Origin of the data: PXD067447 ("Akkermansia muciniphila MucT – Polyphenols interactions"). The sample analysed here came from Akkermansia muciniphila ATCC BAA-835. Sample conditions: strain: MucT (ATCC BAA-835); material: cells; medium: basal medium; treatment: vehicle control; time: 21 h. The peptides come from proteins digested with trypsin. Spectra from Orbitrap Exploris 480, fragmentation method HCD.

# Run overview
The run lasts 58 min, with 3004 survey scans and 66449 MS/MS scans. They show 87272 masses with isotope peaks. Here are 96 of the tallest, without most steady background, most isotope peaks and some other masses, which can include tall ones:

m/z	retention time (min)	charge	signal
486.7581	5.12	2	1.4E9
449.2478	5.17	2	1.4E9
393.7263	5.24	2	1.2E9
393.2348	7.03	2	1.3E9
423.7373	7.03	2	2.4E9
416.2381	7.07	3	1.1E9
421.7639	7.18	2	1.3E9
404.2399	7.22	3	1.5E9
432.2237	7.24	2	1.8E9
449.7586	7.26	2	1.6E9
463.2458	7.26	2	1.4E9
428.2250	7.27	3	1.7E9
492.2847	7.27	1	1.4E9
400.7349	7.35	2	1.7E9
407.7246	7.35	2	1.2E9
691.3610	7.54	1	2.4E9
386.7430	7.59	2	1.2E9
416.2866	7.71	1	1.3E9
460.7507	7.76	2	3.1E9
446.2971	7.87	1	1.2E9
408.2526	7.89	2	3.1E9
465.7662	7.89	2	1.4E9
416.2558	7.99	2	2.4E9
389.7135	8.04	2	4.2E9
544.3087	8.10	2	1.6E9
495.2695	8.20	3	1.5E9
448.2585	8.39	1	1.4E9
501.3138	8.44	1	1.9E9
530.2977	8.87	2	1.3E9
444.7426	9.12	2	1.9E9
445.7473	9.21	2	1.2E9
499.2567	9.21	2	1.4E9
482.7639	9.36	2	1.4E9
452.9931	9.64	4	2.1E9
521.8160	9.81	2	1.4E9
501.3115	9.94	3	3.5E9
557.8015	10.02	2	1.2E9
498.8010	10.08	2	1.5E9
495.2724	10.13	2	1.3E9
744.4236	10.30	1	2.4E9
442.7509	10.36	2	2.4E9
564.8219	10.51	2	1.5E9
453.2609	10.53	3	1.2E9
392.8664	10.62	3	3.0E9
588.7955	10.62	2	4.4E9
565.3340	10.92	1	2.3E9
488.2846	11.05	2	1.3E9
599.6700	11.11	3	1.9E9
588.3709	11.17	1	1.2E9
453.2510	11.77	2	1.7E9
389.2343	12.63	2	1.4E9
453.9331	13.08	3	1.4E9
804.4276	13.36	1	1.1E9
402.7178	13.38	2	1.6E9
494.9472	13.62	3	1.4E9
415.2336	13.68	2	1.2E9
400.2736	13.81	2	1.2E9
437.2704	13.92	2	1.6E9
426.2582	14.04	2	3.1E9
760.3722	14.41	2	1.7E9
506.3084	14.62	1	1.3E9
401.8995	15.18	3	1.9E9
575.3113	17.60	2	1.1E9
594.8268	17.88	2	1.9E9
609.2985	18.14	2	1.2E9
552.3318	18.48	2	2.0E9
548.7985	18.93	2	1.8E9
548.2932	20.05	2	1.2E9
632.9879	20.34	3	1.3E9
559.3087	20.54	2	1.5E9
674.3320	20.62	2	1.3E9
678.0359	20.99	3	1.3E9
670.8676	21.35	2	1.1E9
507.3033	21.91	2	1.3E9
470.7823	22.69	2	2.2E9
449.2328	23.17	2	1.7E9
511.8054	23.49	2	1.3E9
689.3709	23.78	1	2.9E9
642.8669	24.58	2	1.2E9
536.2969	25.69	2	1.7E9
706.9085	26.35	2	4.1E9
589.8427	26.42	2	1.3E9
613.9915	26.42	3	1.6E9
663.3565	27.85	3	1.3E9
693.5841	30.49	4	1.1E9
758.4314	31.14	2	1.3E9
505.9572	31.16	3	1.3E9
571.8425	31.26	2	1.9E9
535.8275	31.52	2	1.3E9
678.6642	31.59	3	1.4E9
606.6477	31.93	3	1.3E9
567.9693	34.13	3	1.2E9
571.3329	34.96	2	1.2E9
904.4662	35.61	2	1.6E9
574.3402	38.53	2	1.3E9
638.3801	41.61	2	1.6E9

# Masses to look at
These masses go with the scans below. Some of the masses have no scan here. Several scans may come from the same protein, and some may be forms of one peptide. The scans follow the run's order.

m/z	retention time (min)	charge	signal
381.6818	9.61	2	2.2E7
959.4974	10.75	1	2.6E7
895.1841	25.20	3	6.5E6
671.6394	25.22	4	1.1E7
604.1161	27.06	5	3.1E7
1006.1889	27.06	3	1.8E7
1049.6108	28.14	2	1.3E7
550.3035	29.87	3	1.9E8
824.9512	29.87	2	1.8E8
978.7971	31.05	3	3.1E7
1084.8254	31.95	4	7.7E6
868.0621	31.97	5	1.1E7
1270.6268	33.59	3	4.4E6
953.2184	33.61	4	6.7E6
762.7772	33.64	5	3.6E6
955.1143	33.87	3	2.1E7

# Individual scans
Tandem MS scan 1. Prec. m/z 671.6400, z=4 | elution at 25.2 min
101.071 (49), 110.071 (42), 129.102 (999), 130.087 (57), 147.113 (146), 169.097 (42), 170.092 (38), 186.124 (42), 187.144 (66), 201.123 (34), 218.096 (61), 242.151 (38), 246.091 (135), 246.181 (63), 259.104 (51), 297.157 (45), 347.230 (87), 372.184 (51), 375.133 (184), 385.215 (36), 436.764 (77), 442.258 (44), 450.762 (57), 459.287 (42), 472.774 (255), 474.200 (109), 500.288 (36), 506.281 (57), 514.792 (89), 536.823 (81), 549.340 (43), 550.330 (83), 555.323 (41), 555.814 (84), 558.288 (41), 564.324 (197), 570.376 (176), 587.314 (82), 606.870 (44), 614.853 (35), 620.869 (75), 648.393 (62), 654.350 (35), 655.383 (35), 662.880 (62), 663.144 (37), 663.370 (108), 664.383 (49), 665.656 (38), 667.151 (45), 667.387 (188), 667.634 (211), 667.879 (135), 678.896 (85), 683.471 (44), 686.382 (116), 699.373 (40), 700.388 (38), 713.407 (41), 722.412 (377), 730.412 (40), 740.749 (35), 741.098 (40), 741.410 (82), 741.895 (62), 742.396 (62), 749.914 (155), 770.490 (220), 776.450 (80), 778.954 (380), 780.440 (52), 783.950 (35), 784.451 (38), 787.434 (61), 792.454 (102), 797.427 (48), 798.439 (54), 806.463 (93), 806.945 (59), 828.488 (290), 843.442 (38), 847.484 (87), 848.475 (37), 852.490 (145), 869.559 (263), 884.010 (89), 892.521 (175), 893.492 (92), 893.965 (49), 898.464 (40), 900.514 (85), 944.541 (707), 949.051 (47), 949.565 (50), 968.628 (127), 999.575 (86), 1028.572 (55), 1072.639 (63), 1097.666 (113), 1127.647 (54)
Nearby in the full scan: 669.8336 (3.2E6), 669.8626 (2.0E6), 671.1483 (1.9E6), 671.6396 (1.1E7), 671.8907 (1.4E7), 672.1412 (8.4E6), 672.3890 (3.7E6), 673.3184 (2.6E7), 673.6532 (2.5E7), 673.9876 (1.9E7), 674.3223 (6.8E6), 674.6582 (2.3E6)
Ions assigned:
* 147.113 = y1+ +K
* 246.181 = y2+ +V
* 347.230 = y3+ +T
* 648.393 = y6+ +TTV
* 776.450 = y7+ +Q
* 847.484 = y8+ +A
* 944.541 = y9+ +P
* 472.774 = y9++
* 1072.639 = y10+ +K
* 536.823 = y10++
* 678.896 = y13++ +NGL
* 722.412 = y14++ +S
* 778.954 = y15++ +I
* 828.488 = y16++ +V
* 892.521 = y17++ +Q
* 949.051 = y18++ +L
* 999.575 = y19++ +T
* 852.490 = y25+++
* 186.124 = b2+ +KG
* 587.314 = b6+
* 686.382 = b7+ +V
* 787.434 = b8+ +T
* 900.514 = b9+ +L
* 450.762 = b9++
* 1028.572 = b10+ +Q
* 514.792 = b10++
* 1127.647 = b11+ +V
* 564.324 = b11++
* 620.869 = b12++ +I
* 664.383 = b13++ +S
* 749.914 = b15++ +NG
* 806.463 = b16++ +L
* 129.102 = y1-H2O+
* 130.087 = y1-NH3+
* 713.407 = y14-H2O++
* 884.010 = y17-NH3++
* 169.097 = b2-NH3+
* 297.157 = b3-H2O+
* 385.215 = b8-H2O++
* 506.281 = b10-NH3++
* 555.323 = b11-H2O++
* 555.814 = b11-NH3++
* 655.383 = b13-H2O++
* 741.410 = b15-NH3++
* 667.387 = p-NH3++++
* 201.123 = int VT
* 242.151 = int LQ
* 259.104 = int SNG
* 101.071 = Imm-Q
* 667.634 = p-NH3++++ isotope
* 667.879 = p-NH3++++ 2nd isotope
Leading candidate: KGESGKVTLQVISNGLKPAQTTVTVK
Match confidence: confident
Protein: Glycoside hydrolase family 2 sugar binding (Amuc_0290, B2UMS6)

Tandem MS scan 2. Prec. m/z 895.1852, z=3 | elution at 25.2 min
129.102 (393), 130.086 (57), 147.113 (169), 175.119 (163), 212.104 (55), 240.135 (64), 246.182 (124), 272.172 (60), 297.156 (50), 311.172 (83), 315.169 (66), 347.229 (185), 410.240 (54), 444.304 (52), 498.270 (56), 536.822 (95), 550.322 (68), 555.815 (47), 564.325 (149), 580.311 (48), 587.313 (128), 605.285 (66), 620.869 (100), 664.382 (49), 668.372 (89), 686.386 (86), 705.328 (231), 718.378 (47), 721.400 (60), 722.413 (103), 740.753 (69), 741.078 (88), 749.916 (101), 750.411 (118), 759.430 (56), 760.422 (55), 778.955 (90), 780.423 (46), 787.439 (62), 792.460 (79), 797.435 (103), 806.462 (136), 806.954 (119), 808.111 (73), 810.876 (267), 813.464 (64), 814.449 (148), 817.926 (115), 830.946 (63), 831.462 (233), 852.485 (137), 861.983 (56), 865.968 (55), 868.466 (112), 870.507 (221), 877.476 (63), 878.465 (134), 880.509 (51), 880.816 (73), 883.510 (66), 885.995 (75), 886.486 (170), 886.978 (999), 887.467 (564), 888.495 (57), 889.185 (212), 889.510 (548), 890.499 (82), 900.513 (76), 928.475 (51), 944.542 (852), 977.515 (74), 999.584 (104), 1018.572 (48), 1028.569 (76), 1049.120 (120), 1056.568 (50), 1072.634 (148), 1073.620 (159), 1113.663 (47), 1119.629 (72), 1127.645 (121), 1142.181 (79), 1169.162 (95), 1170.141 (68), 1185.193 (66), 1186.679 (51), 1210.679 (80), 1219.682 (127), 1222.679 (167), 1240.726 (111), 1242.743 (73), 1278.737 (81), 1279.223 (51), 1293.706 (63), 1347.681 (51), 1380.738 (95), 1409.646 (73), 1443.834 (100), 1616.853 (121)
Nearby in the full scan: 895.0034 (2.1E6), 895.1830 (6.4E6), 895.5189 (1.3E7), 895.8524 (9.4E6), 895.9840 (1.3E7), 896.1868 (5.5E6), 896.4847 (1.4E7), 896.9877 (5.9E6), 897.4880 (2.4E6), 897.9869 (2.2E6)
The same neutral mass as scan 1, in a different charge state and at about the same time. Shared peaks include that scan's y3+, y9+, y10+, y10++, y14++, y15++, y19++ and y25+++.
Ions assigned:
* 147.113 = y1+ +K
* 246.182 = y2+ +V
* 347.229 = y3+ +T
* 944.542 = y9+
* 1072.634 = y10+ +K
* 536.822 = y10++
* 1242.743 = y12+ +GL
* 1443.834 = y14+ +SN
* 722.413 = y14++
* 778.955 = y15++ +I
* 999.584 = y19++
* 1049.120 = y20++ +V
* 1185.193 = y23++ +SGK
* 852.485 = y25+++ +GE
* 315.169 = b3+ +KGE
* 587.313 = b6+ +SGK
* 686.386 = b7+ +V
* 787.439 = b8+ +T
* 900.513 = b9+ +L
* 1028.569 = b10+ +Q
* 1127.645 = b11+ +V
* 564.325 = b11++
* 1240.726 = b12+ +I
* 620.869 = b12++
* 664.382 = b13++ +S
* 721.400 = b14++ +N
* 749.916 = b15++ +G
* 806.462 = b16++ +L
* 870.507 = b17++ +K
* 1018.572 = b20++ +PAQ
* 1119.629 = b22++ +TT
* 1169.162 = b23++ +V
* 1219.682 = b24++ +T
* 129.102 = y1-H2O+
* 130.086 = y1-NH3+
* 759.430 = y7-NH3+
* 883.510 = y17-H2O++
* 297.156 = b3-H2O+
* 668.372 = b7-H2O+
* 555.815 = b11-NH3++
* 861.983 = b17-NH3++
* 1210.679 = b24-H2O++
* 889.185 = p-H2O+++
* 889.510 = p-NH3+++
* 750.411 = b15++ isotope
Leading candidate: KGESGKVTLQVISNGLKPAQTTVTVK
Match confidence: confident
Protein: Glycoside hydrolase family 2 sugar binding (Amuc_0290, B2UMS6)

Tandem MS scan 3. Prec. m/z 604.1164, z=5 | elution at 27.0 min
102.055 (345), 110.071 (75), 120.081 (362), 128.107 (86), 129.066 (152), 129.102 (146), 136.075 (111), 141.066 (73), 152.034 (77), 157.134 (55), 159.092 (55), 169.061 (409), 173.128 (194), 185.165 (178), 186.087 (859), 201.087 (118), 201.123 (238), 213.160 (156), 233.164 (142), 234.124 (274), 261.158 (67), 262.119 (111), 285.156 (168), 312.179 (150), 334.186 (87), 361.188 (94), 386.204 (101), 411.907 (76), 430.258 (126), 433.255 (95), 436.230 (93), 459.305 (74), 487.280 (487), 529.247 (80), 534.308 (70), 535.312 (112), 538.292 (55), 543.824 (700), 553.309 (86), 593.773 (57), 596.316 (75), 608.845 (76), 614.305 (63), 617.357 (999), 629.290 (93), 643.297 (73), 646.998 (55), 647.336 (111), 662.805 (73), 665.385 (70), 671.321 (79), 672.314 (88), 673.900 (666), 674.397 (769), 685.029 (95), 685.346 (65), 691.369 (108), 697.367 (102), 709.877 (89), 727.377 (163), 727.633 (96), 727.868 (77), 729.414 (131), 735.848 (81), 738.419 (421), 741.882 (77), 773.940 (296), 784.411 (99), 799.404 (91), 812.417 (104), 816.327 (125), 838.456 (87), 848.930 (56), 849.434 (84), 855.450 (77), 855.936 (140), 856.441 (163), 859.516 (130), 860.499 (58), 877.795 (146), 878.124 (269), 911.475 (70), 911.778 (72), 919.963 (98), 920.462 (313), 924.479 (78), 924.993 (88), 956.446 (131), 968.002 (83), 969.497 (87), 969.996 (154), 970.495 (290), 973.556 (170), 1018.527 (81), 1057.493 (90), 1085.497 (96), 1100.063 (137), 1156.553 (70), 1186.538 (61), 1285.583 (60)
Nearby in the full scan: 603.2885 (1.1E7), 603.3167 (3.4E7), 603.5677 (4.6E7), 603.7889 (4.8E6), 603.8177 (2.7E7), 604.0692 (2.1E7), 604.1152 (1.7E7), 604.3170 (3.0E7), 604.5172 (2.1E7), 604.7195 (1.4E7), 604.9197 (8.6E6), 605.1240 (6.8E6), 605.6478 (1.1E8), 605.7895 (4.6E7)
Ions assigned:
* 459.305 = y4+
* 674.397 = y6+ +SQ
* 859.516 = y8+ +GK
* 430.258 = y8++
* 973.556 = y9+ +N
* 487.280 = y9++
* 543.824 = y10++ +L
* 617.357 = y11++ +F
* 411.907 = y11+++
* 673.900 = y12++ +L
* 738.419 = y13++ +E
* 773.940 = y14++ +A
* 838.456 = y15++ +E
* 924.479 = y17++ +GD
* 968.002 = y18++ +S
* 1018.527 = y19++ +T
* 1100.063 = y20++ +Y
* 812.417 = y22+++ +HV
* 877.795 = y24+++ +PV
* 911.475 = y25+++ +T
* 186.087 = b2+ +GQ
* 285.156 = b3+ +V
* 386.204 = b4+ +T
* 671.321 = b13++
* 735.848 = b14++ +E
* 129.102 = y1-H2O+
* 535.312 = y10-NH3++
* 608.845 = y11-NH3++
* 665.385 = y12-NH3++
* 729.414 = y13-H2O++
* 169.061 = b2-NH3+
* 173.128 = int VT-CO
* 201.087 = int EA
* 201.123 = int VT
* 233.164 = int LF-CO
* 261.158 = int LF
* 334.186 = int PVH
* 433.255 = int PVHV
* 596.316 = int PVHVY
* 697.367 = int PVHVYT
* 102.055 = Imm-E
* 110.071 = Imm-H
* 120.081 = Imm-F
* 136.075 = Imm-Y
* 878.124 = y24+++ isotope
Leading candidate: GQVTPVHVYTSGDEAELFLNGKSQGVRK
Match confidence: confident
Protein: Glycoside hydrolase family 2 sugar binding (Amuc_0290, B2UMS6)

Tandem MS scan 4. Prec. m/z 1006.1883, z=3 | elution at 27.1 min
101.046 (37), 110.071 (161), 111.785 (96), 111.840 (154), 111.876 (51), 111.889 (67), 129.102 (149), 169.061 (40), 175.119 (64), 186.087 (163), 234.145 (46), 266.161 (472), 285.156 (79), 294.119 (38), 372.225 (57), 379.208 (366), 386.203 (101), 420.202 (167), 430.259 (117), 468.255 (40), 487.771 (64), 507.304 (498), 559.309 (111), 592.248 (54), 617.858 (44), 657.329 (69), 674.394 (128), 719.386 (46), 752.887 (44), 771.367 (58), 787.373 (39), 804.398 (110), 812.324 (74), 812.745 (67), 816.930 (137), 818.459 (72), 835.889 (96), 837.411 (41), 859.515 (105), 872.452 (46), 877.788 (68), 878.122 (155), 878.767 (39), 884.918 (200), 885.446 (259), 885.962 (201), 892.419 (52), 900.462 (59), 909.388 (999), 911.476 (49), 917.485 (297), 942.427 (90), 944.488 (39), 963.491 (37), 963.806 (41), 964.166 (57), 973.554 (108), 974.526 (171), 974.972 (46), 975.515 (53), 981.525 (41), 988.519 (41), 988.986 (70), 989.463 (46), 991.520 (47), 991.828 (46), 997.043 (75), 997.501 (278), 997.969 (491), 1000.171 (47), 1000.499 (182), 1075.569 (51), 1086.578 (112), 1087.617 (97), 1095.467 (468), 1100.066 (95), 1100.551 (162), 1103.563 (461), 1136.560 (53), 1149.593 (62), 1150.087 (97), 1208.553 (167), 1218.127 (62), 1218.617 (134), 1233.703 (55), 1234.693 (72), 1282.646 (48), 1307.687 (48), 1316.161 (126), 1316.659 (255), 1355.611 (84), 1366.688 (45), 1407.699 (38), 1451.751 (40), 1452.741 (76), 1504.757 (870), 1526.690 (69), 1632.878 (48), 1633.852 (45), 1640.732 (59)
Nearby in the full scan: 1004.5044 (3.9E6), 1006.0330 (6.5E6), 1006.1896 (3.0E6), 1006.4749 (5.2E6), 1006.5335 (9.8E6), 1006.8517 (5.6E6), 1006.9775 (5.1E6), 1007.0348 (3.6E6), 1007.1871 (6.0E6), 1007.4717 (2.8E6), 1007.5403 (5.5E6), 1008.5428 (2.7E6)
The same neutral mass as scan 3, in a different charge state and at about the same time. Recurring here: that scan's b3+, b4+, y6+, y8+, y8++, y9+, y20++ and y25+++.
Ions assigned:
* 674.394 = y6+
* 859.515 = y8+ +GK
* 430.259 = y8++
* 973.554 = y9+ +N
* 1233.703 = y11+ +FL
* 1100.066 = y20++
* 1149.593 = y21++ +V
* 1218.127 = y22++ +H
* 1316.161 = y24++ +PV
* 1366.688 = y25++ +T
* 911.476 = y25+++
* 186.087 = b2+ +GQ
* 285.156 = b3+ +V
* 386.203 = b4+ +T
* 719.386 = b7+ +PVH
* 818.459 = b8+ +V
* 981.525 = b9+ +Y
* 771.367 = b15++
* 835.889 = b16++ +E
* 892.419 = b17++ +L
* 129.102 = y1-H2O+
* 1307.687 = y24-NH3++
* 1407.699 = y26-NH3++
* 169.061 = b2-NH3+
* 963.491 = b9-H2O+
* 1000.171 = p-H2O+++
* 1000.499 = p-NH3+++
* 110.071 = Imm-H
* 1150.087 = y21++ isotope
* 1316.659 = y24++ isotope
Leading candidate: GQVTPVHVYTSGDEAELFLNGKSQGVRK
Match confidence: fairly confident
Protein: Glycoside hydrolase family 2 sugar binding (Amuc_0290, B2UMS6)
Probably co-isolated: KDKNGNFIWPGYGDNMR (2+), giving y1+ 175.119, b3+ 372.225, y3+ 420.202, y5+ 592.248, b6+ 657.329, b7+ 804.398, y8+ 909.388, b8+ 917.485, y9+ 1095.467, b9+ 1103.563, y10+ 1208.553, y13+ 1526.690, y14+ 1640.732

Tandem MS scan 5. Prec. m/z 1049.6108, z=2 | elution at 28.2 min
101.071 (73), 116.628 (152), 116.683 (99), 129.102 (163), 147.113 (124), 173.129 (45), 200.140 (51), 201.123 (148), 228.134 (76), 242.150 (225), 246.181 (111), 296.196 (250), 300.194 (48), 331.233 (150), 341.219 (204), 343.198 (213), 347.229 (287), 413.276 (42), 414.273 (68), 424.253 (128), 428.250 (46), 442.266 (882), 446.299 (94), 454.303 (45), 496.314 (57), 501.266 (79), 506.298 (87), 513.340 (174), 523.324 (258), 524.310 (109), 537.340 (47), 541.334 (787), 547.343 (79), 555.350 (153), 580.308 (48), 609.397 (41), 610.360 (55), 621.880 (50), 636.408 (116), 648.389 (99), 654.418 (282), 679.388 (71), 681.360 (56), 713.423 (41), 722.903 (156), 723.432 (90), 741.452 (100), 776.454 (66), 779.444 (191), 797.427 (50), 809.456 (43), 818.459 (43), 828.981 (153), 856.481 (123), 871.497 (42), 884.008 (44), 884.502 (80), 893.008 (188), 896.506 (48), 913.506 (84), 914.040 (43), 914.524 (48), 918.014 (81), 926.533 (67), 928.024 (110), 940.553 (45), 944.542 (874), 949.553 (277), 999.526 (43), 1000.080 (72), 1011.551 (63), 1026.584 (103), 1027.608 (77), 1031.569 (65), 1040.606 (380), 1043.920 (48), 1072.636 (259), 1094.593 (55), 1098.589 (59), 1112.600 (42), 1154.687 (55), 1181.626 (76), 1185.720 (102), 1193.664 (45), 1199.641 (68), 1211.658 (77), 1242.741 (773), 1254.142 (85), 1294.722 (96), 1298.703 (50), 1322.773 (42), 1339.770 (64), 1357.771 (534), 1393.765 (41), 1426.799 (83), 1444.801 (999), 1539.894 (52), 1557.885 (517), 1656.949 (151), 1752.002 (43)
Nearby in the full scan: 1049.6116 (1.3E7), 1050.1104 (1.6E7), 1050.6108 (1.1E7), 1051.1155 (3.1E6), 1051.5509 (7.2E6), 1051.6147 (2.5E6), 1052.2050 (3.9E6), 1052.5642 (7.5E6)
Compared with scan 1, the neutral mass is about 585.32 Da lighter. Shared peaks include scan 1's y1+, y2+, y3+, y6+, y7+, y9+ and y10+.
Ions assigned:
* 147.113 = y1+ +K
* 246.181 = y2+ +V
* 347.229 = y3+ +T
* 446.299 = y4+ +V
* 547.343 = y5+ +T
* 648.389 = y6+ +T
* 776.454 = y7+ +Q
* 944.542 = y9+ +PA
* 1072.636 = y10+ +K
* 1185.720 = y11+ +L
* 1242.741 = y12+ +G
* 621.880 = y12++
* 1357.771 = y13+ +N[+0.9840]
* 679.388 = y13++
* 1444.801 = y14+ +S
* 722.903 = y14++
* 1557.885 = y15+ +I
* 779.444 = y15++
* 1656.949 = y16+ +V
* 828.981 = y16++
* 893.008 = y17++ +Q
* 949.553 = y18++ +L
* 1000.080 = y19++ +T
* 201.123 = b2+ +VT
* 442.266 = b4+ +LQ
* 541.334 = b5+ +V
* 654.418 = b6+ +I
* 741.452 = b7+ +S
* 856.481 = b8+ +N[+0.9840]
* 913.506 = b9+ +G
* 1026.584 = b10+ +L
* 1154.687 = b11+ +K
* 1322.773 = b13+ +PA
* 1752.002 = b17+
* 129.102 = y1-H2O+
* 926.533 = y9-H2O+
* 1339.770 = y13-H2O+
* 1426.799 = y14-H2O+
* 884.008 = y17-H2O++
* 884.502 = y17-NH3++
* 940.553 = y18-H2O++
* 296.196 = b3-H2O+
* 424.253 = b4-H2O+
* 523.324 = b5-H2O+
* 524.310 = b5-NH3+
* 636.408 = b6-H2O+
* 723.432 = b7-H2O+
* 818.459 = b16-NH3++
* 918.014 = b18-H2O++
* 173.129 = a2+
* 414.273 = a4+
* 513.340 = a5+
* 1040.606 = p-H2O++
* 200.140 = int QV-CO
* 228.134 = int QV
* 242.150 = int LQ
* 300.194 = int VIS
* 341.219 = int LQV
* 343.198 = int TLQ
* 428.250 = int QVIS
* 454.303 = int LQVI
* 101.071 = Imm-Q
Leading candidate: VTLQVISN[+0.9840]GLKPAQTTVTVK
Match confidence: confident
Protein: Glycoside hydrolase family 2 sugar binding (Amuc_0290, B2UMS6)

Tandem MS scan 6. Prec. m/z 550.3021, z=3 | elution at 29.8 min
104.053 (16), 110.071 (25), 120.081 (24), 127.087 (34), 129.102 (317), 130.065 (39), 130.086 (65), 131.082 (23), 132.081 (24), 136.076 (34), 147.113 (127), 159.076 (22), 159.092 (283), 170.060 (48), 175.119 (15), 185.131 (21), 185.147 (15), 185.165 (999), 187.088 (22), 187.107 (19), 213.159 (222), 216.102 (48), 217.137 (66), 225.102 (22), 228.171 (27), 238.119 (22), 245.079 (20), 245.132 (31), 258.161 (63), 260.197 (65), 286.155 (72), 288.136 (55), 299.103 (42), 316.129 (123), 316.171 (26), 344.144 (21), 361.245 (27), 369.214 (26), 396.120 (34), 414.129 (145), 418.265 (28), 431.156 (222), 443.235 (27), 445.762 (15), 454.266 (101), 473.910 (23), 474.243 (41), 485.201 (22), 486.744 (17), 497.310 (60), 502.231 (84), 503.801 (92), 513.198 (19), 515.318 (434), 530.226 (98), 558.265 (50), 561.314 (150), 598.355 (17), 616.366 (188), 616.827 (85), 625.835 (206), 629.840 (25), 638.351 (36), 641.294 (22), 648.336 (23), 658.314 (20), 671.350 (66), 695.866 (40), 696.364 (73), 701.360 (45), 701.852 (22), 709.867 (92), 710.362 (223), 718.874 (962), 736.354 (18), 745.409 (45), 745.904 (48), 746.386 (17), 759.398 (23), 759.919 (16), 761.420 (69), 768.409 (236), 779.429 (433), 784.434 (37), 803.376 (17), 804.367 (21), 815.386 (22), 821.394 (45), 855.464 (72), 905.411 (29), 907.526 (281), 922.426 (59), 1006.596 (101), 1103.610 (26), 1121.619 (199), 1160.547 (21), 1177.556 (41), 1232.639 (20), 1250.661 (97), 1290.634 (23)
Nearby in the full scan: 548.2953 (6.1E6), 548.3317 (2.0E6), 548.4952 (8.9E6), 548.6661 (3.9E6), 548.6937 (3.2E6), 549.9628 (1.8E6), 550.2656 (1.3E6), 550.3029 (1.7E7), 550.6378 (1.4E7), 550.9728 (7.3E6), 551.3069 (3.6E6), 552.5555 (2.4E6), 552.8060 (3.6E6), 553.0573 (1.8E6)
Ions assigned:
* 147.113 = y1+ +K
* 260.197 = y2+ +L
* 361.245 = y3+ +T
* 418.265 = y4+ +G
* 515.318 = y5+ +P
* 258.161 = y5++
* 616.366 = y6+ +T
* 779.429 = y7+ +Y
* 907.526 = y8+ +K
* 454.266 = y8++
* 1006.596 = y9+ +V
* 503.801 = y9++
* 1121.619 = y10+ +D
* 561.314 = y10++
* 1250.661 = y11+ +E
* 625.835 = y11++
* 718.874 = y12++ +W
* 768.409 = y13++ +V
* 213.159 = b2+ +LV
* 129.102 = y1-H2O+
* 130.086 = y1-NH3+
* 497.310 = y5-H2O+
* 598.355 = y6-H2O+
* 761.420 = y7-H2O+
* 1103.610 = y10-H2O+
* 616.827 = y11-H2O++
* 709.867 = y12-H2O++
* 710.362 = y12-NH3++
* 759.398 = y13-H2O++
* 185.165 = a2+
* 131.082 = int GT-CO
* 159.076 = int GT
* 228.171 = int VK
* 286.155 = int VW
* 288.136 = int WE-CO
* 316.129 = int WE
* 344.144 = int EDV
* 369.214 = int PGTL
* 431.156 = int WED
* 530.226 = int VWED
* 136.076 = Imm-Y
* 159.092 = Imm-W
Leading candidate: LVWEDVKYTPGTLK
Match confidence: confident
Protein: Glycoside hydrolase family 2 sugar binding (Amuc_0290, B2UMS6)

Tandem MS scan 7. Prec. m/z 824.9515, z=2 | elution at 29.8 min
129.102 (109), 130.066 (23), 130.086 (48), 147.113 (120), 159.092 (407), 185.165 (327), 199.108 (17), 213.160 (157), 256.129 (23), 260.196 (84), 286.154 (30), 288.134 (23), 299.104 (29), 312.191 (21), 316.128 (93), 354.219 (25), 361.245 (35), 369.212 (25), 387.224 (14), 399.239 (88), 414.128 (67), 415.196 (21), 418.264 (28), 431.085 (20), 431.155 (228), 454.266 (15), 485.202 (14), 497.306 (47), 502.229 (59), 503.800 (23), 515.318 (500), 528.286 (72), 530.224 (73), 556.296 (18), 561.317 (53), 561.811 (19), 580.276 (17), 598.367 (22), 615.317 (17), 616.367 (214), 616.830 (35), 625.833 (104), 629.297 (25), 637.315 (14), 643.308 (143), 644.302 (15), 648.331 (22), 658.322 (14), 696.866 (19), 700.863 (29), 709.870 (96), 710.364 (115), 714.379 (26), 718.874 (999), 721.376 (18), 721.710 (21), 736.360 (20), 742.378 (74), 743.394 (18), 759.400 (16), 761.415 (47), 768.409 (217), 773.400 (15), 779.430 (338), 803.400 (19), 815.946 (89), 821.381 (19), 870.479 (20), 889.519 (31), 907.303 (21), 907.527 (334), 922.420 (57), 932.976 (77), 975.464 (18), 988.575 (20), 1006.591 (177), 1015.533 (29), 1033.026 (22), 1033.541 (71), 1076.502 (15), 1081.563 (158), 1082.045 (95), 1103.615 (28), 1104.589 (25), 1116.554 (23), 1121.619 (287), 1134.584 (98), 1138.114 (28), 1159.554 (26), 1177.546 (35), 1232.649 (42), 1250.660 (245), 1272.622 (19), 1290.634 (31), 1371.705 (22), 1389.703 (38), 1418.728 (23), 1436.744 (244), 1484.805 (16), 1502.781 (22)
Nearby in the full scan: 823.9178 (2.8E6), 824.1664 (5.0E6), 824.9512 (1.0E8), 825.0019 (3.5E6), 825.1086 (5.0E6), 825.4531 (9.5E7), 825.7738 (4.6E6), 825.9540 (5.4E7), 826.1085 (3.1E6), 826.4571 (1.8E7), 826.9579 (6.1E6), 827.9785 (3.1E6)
The same neutral mass as scan 6, at another charge and at about the same time. Recurring here: scan 6's y9+, y9++, y10+, y10++, y11+, y11++, y12++ and y13++.
Ions assigned:
* 147.113 = y1+ +K
* 260.196 = y2+ +L
* 361.245 = y3+ +T
* 418.264 = y4+ +G
* 515.318 = y5+ +P
* 616.367 = y6+ +T
* 779.430 = y7+ +Y
* 907.527 = y8+ +K
* 454.266 = y8++
* 1006.591 = y9+ +V
* 503.800 = y9++
* 1121.619 = y10+ +D
* 561.317 = y10++
* 1250.660 = y11+ +E
* 625.833 = y11++
* 1436.744 = y12+ +W
* 718.874 = y12++
* 768.409 = y13++ +V
* 213.160 = b2+ +LV
* 399.239 = b3+ +W
* 528.286 = b4+ +E
* 643.308 = b5+ +D
* 742.378 = b6+ +V
* 870.479 = b7+ +K
* 1033.541 = b8+ +Y
* 1134.584 = b9+ +T
* 1389.703 = b12+ +PGT
* 1502.781 = b13+ +L
* 129.102 = y1-H2O+
* 130.086 = y1-NH3+
* 497.306 = y5-H2O+
* 761.415 = y7-H2O+
* 889.519 = y8-H2O+
* 988.575 = y9-H2O+
* 1103.615 = y10-H2O+
* 1104.589 = y10-NH3+
* 1232.649 = y11-H2O+
* 616.830 = y11-H2O++
* 1418.728 = y12-H2O+
* 709.870 = y12-H2O++
* 710.364 = y12-NH3++
* 759.400 = y13-H2O++
* 1015.533 = b8-H2O+
* 1371.705 = b12-H2O+
* 185.165 = a2+
* 615.317 = a5+
* 714.379 = a6+
* 815.946 = p-H2O++
* 199.108 = int TP
* 256.129 = int TPG
* 286.154 = int VW
* 288.134 = int WE-CO
* 316.128 = int WE
* 369.212 = int PGTL
* 415.196 = int VWE
* 431.155 = int WED
* 530.224 = int VWED
* 159.092 = Imm-W
Leading candidate: LVWEDVKYTPGTLK
Match confidence: confident
Protein: Glycoside hydrolase family 2 sugar binding (Amuc_0290, B2UMS6)

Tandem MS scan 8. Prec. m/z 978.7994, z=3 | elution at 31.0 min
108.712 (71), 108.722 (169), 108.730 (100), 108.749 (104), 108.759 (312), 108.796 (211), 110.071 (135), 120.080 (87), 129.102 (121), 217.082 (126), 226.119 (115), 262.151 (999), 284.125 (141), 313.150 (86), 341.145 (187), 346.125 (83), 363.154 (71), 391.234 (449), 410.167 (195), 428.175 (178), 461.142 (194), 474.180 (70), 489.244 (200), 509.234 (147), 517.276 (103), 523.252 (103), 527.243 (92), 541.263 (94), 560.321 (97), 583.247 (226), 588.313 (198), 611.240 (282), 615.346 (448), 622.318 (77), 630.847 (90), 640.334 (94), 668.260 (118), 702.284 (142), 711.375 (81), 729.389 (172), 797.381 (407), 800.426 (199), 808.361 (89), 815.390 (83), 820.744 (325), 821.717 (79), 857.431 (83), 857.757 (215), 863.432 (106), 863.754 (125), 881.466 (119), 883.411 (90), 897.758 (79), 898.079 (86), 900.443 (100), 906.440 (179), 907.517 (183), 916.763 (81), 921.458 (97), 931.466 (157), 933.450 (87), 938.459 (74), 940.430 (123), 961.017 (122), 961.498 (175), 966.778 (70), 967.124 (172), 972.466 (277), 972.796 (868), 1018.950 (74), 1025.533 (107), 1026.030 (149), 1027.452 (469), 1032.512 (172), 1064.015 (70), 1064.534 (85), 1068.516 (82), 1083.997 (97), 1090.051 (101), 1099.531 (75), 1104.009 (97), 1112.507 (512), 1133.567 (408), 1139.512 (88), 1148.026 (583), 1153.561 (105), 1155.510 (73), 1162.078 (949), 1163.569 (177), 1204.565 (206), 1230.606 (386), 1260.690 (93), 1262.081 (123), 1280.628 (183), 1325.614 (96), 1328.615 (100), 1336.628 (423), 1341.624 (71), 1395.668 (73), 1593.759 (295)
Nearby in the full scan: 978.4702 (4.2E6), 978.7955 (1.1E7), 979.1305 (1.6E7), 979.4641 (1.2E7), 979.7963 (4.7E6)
Ions assigned:
* 615.346 = y5+
* 729.389 = y6+ +N
* 800.426 = y7+ +A
* 931.466 = y8+ +M
* 1032.512 = y9+ +T
* 1133.567 = y10+ +T
* 1280.628 = y11+ +F
* 1395.668 = y12+ +D
* 1593.759 = y14+ +PT
* 797.381 = y14++
* 883.411 = y16++ +GD
* 940.430 = y17++ +N
* 1027.452 = y18++ +C[+71.0371]
* 1083.997 = y19++ +I
* 1112.507 = y20++ +G
* 1148.026 = y21++ +A
* 1204.565 = y22++ +I
* 1262.081 = y23++ +D
* 897.758 = y25+++ +PA
* 916.763 = y26+++ +G
* 527.243 = b6+
* 640.334 = b7+ +I
* 711.375 = b8+ +A
* 881.466 = b10+ +GI
* 1341.624 = b14+
* 129.102 = y1-H2O+
* 1018.950 = y18-NH3++
* 1139.512 = y21-NH3++
* 226.119 = b3-H2O+
* 509.234 = b6-H2O+
* 622.318 = b7-H2O+
* 972.796 = p-H2O+++
* 284.125 = int PAD
* 313.150 = int SGPA
* 341.145 = int NPE
* 461.142 = int C[+71.0371]NGD
* 120.080 = Imm-F
Leading candidate: VSGPADIAGIC[+71.0371]NGDPTDFTTMANPENKK
Match confidence: fairly confident
Protein: Glycoside hydrolase family 2 sugar binding (Amuc_0290, B2UMS6)

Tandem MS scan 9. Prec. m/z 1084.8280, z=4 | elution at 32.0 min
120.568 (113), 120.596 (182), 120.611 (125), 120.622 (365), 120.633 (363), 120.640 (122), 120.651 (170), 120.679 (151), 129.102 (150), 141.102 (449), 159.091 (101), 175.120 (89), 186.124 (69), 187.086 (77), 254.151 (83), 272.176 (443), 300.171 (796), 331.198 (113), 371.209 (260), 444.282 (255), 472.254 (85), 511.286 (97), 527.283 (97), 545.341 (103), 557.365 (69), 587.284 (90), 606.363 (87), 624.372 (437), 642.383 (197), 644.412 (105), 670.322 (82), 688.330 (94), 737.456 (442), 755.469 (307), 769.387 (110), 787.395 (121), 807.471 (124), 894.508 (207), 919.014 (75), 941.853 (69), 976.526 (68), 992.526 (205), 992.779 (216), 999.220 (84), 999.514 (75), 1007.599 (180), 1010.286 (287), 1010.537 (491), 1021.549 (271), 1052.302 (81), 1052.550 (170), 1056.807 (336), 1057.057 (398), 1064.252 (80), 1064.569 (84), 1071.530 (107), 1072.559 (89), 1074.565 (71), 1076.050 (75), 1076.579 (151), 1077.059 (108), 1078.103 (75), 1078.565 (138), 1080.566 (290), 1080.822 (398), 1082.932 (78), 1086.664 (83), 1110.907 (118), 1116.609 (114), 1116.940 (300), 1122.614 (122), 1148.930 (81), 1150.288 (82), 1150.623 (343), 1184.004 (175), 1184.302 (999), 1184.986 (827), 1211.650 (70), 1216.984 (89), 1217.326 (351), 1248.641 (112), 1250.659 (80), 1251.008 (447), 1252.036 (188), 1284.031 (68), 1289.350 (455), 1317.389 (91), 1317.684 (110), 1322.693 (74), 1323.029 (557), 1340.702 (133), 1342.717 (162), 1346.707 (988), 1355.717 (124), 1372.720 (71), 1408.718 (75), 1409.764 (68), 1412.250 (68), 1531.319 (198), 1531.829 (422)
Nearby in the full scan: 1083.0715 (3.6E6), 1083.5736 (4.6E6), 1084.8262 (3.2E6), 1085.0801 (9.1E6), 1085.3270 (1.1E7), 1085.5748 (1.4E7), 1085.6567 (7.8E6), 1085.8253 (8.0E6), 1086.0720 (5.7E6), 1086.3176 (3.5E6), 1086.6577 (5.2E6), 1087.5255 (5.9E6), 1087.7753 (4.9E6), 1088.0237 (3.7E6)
Ions assigned:
* 175.120 = y1+ +R
* 545.341 = y5+
* 644.412 = y6+ +V
* 807.471 = y7+ +Y
* 894.508 = y8+ +S
* 1007.599 = y9+ +L
* 1122.614 = y10+ +D
* 1342.717 = y12+ +GY
* 1531.319 = y28++
* 1082.932 = y30+++ +GK
* 1116.609 = y31+++ +T
* 1150.288 = y32+++ +T
* 1216.984 = y34+++ +VT
* 1250.659 = y35+++ +T
* 1322.693 = y37+++ +TD
* 300.171 = b2+ +IW
* 371.209 = b3+ +A
* 472.254 = b4+ +T
* 587.284 = b5+ +D
* 688.330 = b6+ +T
* 787.395 = b7+ +V
* 1372.720 = b13+
* 1346.707 = y24-NH3++
* 670.322 = b6-H2O+
* 769.387 = b7-H2O+
* 272.176 = a2+
* 1080.566 = p-NH3++++
* 159.091 = Imm-W
* 1080.822 = p-NH3++++ isotope
* 1116.940 = y31+++ isotope
* 1217.326 = y34+++ isotope
* 1531.829 = y28++ isotope
Leading candidate: IWATDTVTTTGKPAALTLKPDRNEIKGDGYDLSYVTVAVR
Match confidence: fairly confident
Protein: Glycoside hydrolase family 2 sugar binding (Amuc_0290, B2UMS6)

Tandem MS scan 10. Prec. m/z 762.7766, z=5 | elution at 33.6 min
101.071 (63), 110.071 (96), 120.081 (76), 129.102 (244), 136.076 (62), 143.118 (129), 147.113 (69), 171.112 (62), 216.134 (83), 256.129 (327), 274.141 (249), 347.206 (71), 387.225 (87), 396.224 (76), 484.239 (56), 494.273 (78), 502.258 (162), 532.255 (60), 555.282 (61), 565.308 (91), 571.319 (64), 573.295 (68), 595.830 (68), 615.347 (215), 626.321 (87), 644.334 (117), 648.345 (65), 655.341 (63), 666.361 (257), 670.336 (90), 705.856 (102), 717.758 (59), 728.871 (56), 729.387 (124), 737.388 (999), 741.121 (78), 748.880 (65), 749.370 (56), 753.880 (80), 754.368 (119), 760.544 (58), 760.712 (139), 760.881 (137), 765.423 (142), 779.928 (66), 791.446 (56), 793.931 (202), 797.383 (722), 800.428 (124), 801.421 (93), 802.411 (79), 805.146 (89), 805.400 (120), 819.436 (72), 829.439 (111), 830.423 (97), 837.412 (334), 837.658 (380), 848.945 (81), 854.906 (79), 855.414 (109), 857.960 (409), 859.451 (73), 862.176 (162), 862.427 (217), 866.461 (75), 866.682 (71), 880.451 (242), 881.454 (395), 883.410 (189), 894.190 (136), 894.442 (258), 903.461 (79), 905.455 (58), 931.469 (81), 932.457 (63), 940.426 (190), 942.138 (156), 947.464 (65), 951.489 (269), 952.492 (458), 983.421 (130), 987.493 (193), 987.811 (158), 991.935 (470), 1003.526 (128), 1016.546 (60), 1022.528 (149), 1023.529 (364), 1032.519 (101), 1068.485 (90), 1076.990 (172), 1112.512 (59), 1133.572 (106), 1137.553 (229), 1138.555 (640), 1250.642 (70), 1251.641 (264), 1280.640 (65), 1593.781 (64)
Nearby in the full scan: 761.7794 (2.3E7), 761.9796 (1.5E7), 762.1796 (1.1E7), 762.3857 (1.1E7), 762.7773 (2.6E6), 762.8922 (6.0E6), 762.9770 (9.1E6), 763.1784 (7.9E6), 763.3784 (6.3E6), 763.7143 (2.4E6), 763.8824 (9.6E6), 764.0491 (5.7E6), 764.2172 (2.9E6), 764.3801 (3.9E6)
Against scan 8, the neutral mass is about 875.47 Da heavier. Shared peaks include scan 8's y8+, y9+, y10+, y11+, y14+, y14++, y16++ and y17++.
Ions assigned:
* 147.113 = y1+ +K
* 615.347 = y5+
* 729.387 = y6+ +N
* 800.428 = y7+ +A
* 931.469 = y8+ +M
* 1032.519 = y9+ +T
* 1133.572 = y10+ +T
* 1280.640 = y11+ +F
* 1593.781 = y14+ +PTD
* 797.383 = y14++
* 854.906 = y15++ +D
* 883.410 = y16++ +G
* 940.426 = y17++ +N
* 991.935 = y18++ +C
* 1076.990 = y20++ +GI
* 1112.512 = y21++ +A
* 216.134 = b2+ +SK
* 571.319 = b5+ +NQL
* 819.436 = b7+ +TF
* 595.830 = b11++
* 737.388 = b14++ +PAD
* 793.931 = b15++ +I
* 829.439 = b16++ +A
* 857.960 = b17++ +G
* 644.334 = b19+++ +IC
* 129.102 = y1-H2O+
* 983.421 = y18-NH3++
* 1068.485 = y20-NH3++
* 655.341 = b6-NH3+
* 801.421 = b7-H2O+
* 802.411 = b7-NH3+
* 728.871 = b14-NH3++
* 848.945 = b17-H2O++
* 791.446 = a7+
* 101.071 = Imm-Q
* 120.081 = Imm-F
* 855.414 = y15++ isotope
Leading candidate: SKNQLTFKVSGPADIAGICNGDPTDFTTMANPENKK
Match confidence: confident
Protein: Glycoside hydrolase family 2 sugar binding (Amuc_0290, B2UMS6)
Probably co-isolated: SSVLDAADVTAFTAR (2+), giving b3+ 274.141, y3+ 347.206, b4+ 387.225, y4+ 494.273, y5+ 565.308, y6+ 666.361, y7+ 765.423, y8+ 880.451, y9+ 951.489, y10+ 1022.528, y11+ 1137.553, y12+ 1250.642

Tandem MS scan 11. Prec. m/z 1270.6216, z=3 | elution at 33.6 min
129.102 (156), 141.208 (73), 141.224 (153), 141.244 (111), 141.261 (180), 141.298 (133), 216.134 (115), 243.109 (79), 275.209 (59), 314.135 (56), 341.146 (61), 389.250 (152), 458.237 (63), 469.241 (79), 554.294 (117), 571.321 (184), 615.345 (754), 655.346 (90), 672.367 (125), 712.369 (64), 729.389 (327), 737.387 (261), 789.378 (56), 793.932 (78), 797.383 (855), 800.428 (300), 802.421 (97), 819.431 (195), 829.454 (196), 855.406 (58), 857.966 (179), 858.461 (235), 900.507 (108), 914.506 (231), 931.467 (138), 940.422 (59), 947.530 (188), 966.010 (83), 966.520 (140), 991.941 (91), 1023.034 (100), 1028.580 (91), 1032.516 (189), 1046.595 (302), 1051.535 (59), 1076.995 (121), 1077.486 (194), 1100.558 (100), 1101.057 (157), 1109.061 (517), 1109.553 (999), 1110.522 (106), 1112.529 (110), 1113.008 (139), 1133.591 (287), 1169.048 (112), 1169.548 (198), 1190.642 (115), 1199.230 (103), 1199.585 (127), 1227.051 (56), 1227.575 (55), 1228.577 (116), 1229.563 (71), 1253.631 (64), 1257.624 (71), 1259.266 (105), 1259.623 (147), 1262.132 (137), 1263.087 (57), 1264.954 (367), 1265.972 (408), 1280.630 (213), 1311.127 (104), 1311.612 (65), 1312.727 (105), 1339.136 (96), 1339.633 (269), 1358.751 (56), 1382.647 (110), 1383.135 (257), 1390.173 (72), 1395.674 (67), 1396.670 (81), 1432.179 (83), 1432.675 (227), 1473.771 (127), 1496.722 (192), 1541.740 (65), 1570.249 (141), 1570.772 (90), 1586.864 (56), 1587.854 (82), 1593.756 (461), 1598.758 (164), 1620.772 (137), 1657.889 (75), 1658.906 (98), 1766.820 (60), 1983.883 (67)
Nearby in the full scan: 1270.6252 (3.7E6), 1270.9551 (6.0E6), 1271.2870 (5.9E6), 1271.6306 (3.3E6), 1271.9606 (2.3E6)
Same neutral mass as scan 10, in a different charge state and at about the same time. The peaks in common include scan 10's y8+, y9+, y11+, y14+, y14++, y17++, y18++ and y20++.
Ions assigned:
* 275.209 = y2+ +KK
* 389.250 = y3+ +N
* 615.345 = y5+ +PE
* 729.389 = y6+ +N
* 800.428 = y7+ +A
* 931.467 = y8+ +M
* 1032.516 = y9+ +T
* 1280.630 = y11+ +FT
* 1395.674 = y12+ +D
* 1496.722 = y13+ +T
* 1593.756 = y14+ +P
* 797.383 = y14++
* 940.422 = y17++ +NGD
* 991.941 = y18++ +C
* 1076.995 = y20++ +GI
* 1169.048 = y22++ +IA
* 1382.647 = y27++
* 1432.179 = y28++ +V
* 216.134 = b2+ +SK
* 458.237 = b4+ +NQ
* 571.321 = b5+ +L
* 672.367 = b6+ +T
* 819.431 = b7+ +F
* 947.530 = b8+ +K
* 1046.595 = b9+ +V
* 1190.642 = b11+ +SG
* 1358.751 = b13+ +PA
* 1473.771 = b14+ +D
* 737.387 = b14++
* 1586.864 = b15+ +I
* 793.932 = b15++
* 1657.889 = b16+ +A
* 829.454 = b16++
* 857.966 = b17++ +G
* 914.506 = b18++ +I
* 966.010 = b19++ +C
* 1023.034 = b20++ +N
* 1051.535 = b21++ +G
* 1109.061 = b22++ +D
* 1339.136 = b26++
* 129.102 = y1-H2O+
* 712.369 = y6-NH3+
* 554.294 = b5-NH3+
* 655.346 = b6-NH3+
* 802.421 = b7-NH3+
* 1028.580 = b9-H2O+
* 1100.558 = b22-NH3++
* 1199.585 = b24-NH3++
* 1264.954 = p-NH3+++
* 243.109 = int NQ
* 314.135 = int DPT
* 341.146 = int NPE
* 469.241 = int PENK
* 858.461 = b17++ isotope
* 966.520 = b19++ isotope
* 1101.057 = b22-NH3++ isotope
* 1169.548 = y22++ isotope
* 1339.633 = b26++ isotope
* 1396.670 = y12+ isotope
* 1432.675 = y28++ isotope
* 1587.854 = b15+ isotope
* 1658.906 = b16+ isotope
Leading candidate: SKNQLTFKVSGPADIAGICNGDPTDFTTMANPENKK
Match confidence: confident
Protein: Glycoside hydrolase family 2 sugar binding (Amuc_0290, B2UMS6)

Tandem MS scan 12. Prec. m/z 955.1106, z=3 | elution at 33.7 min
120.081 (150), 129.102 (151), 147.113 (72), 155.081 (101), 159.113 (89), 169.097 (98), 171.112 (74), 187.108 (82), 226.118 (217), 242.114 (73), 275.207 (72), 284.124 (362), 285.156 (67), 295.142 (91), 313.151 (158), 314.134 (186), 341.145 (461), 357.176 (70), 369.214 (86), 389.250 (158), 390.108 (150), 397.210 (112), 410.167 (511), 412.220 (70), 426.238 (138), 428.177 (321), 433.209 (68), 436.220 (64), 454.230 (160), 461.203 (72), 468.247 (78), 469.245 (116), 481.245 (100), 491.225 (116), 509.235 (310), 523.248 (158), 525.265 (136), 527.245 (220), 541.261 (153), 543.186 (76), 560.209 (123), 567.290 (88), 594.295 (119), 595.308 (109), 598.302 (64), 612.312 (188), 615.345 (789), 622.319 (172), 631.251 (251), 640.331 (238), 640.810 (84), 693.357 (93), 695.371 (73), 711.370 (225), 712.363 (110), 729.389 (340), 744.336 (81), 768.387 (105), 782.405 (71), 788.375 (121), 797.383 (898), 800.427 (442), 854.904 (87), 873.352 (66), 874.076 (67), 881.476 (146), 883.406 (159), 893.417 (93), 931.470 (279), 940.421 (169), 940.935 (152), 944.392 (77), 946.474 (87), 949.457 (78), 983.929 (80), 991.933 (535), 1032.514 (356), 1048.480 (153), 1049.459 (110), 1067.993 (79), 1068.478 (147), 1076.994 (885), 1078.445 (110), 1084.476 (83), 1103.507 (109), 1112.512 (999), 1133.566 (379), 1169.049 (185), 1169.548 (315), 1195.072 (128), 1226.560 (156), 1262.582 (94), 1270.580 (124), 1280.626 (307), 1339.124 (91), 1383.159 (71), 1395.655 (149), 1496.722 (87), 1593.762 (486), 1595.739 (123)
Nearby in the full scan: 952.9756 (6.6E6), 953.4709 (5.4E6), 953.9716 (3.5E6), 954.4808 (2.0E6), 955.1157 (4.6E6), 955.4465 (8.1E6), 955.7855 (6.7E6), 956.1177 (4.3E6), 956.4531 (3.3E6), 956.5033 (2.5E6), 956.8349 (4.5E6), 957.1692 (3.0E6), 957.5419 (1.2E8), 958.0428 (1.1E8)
Relative to scan 8, this peptide measures about 71.07 Da lighter. The peaks in common include that scan's y9+, y10+, y11+, y12+, y14+, y14++, y16++ and y17++. Shifted by that mass, divided by the ion's charge: that scan's b14+ to 1270.580, y18++ to 991.933, y19++ to 1048.480, y20++ to 1076.994, y21++ to 1112.512.
Ions assigned:
* 147.113 = y1+ +K
* 275.207 = y2+ +K
* 389.250 = y3+ +N
* 615.345 = y5+ +PE
* 729.389 = y6+ +N
* 800.427 = y7+ +A
* 931.470 = y8+ +M
* 1032.514 = y9+ +T
* 1133.566 = y10+ +T
* 567.290 = y10++
* 1280.626 = y11+ +F
* 640.810 = y11++
* 1395.655 = y12+ +D
* 1496.722 = y13+ +T
* 1593.762 = y14+ +P
* 797.383 = y14++
* 854.904 = y15++ +D
* 883.406 = y16++ +G
* 940.421 = y17++ +N
* 991.933 = y18++ +C
* 1048.480 = y19++ +I
* 1076.994 = y20++ +G
* 1112.512 = y21++ +A
* 1169.049 = y22++ +I
* 1226.560 = y23++ +D
* 874.076 = y25+++ +PA
* 1339.124 = y26++ +G
* 187.108 = b2+ +VS
* 412.220 = b5+ +GPA
* 527.245 = b6+ +D
* 640.331 = b7+ +I
* 711.370 = b8+ +A
* 768.387 = b9+ +G
* 881.476 = b10+ +I
* 1270.580 = b14+
* 129.102 = y1-H2O+
* 712.363 = y6-NH3+
* 782.405 = y7-H2O+
* 788.375 = y14-H2O++
* 1067.993 = y20-H2O++
* 1068.478 = y20-NH3++
* 1103.507 = y21-H2O++
* 169.097 = b2-H2O+
* 226.118 = b3-H2O+
* 509.235 = b6-H2O+
* 622.319 = b7-H2O+
* 693.357 = b8-H2O+
* 159.113 = a2+
* 155.081 = int GP
* 171.112 = int GI
* 242.114 = int SGP
* 284.124 = int PAD
* 313.151 = int SGPA
* 314.134 = int DPT
* 341.145 = int NPE
* 357.176 = int DIAG
* 390.108 = int CNGD
* 397.210 = int PADI
* 461.203 = int PTDF
* 468.247 = int PADIA
* 525.265 = int PADIAG
* 120.081 = Imm-F
* 1169.548 = y22++ isotope
Leading candidate: VSGPADIAGICNGDPTDFTTMANPENKK
Match confidence: confident
Protein: Glycoside hydrolase family 2 sugar binding (Amuc_0290, B2UMS6)

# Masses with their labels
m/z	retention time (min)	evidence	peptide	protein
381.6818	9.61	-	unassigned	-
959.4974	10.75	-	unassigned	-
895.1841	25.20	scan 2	KGESGKVTLQVISNGLKPAQTTVTVK	Glycoside hydrolase family 2 sugar binding (B2UMS6)
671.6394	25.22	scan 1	KGESGKVTLQVISNGLKPAQTTVTVK	Glycoside hydrolase family 2 sugar binding (B2UMS6)
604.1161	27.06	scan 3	GQVTPVHVYTSGDEAELFLNGKSQGVRK	Glycoside hydrolase family 2 sugar binding (B2UMS6)
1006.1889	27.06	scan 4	GQVTPVHVYTSGDEAELFLNGKSQGVRK	Glycoside hydrolase family 2 sugar binding (B2UMS6)
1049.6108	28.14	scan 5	VTLQVISN[+0.9840]GLKPAQTTVTVK	Glycoside hydrolase family 2 sugar binding (B2UMS6)
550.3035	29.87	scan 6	LVWEDVKYTPGTLK	Glycoside hydrolase family 2 sugar binding (B2UMS6)
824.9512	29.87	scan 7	LVWEDVKYTPGTLK	Glycoside hydrolase family 2 sugar binding (B2UMS6)
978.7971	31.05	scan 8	VSGPADIAGIC[+71.0371]NGDPTDFTTMANPENKK	Glycoside hydrolase family 2 sugar binding (B2UMS6)
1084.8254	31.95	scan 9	IWATDTVTTTGKPAALTLKPDRNEIKGDGYDLSYVTVAVR	Glycoside hydrolase family 2 sugar binding (B2UMS6)
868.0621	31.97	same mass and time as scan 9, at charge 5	IWATDTVTTTGKPAALTLKPDRNEIKGDGYDLSYVTVAVR	Glycoside hydrolase family 2 sugar binding (B2UMS6)
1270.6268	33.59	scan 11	SKNQLTFKVSGPADIAGICNGDPTDFTTMANPENKK	Glycoside hydrolase family 2 sugar binding (B2UMS6)
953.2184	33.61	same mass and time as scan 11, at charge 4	SKNQLTFKVSGPADIAGICNGDPTDFTTMANPENKK	Glycoside hydrolase family 2 sugar binding (B2UMS6)
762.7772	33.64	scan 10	SKNQLTFKVSGPADIAGICNGDPTDFTTMANPENKK	Glycoside hydrolase family 2 sugar binding (B2UMS6)
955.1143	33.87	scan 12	VSGPADIAGICNGDPTDFTTMANPENKK	Glycoside hydrolase family 2 sugar binding (B2UMS6)

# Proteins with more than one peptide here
- Scans 1, 2, 3, 4, 5, 6, 7, 8, 9, 10, 11 and 12: 7 peptides of Glycoside hydrolase family 2 sugar binding (Amuc_0290, B2UMS6). These scans cover residues 798-825, 836-849, 858-897, 907-942 and 961-986 of its 986 residues.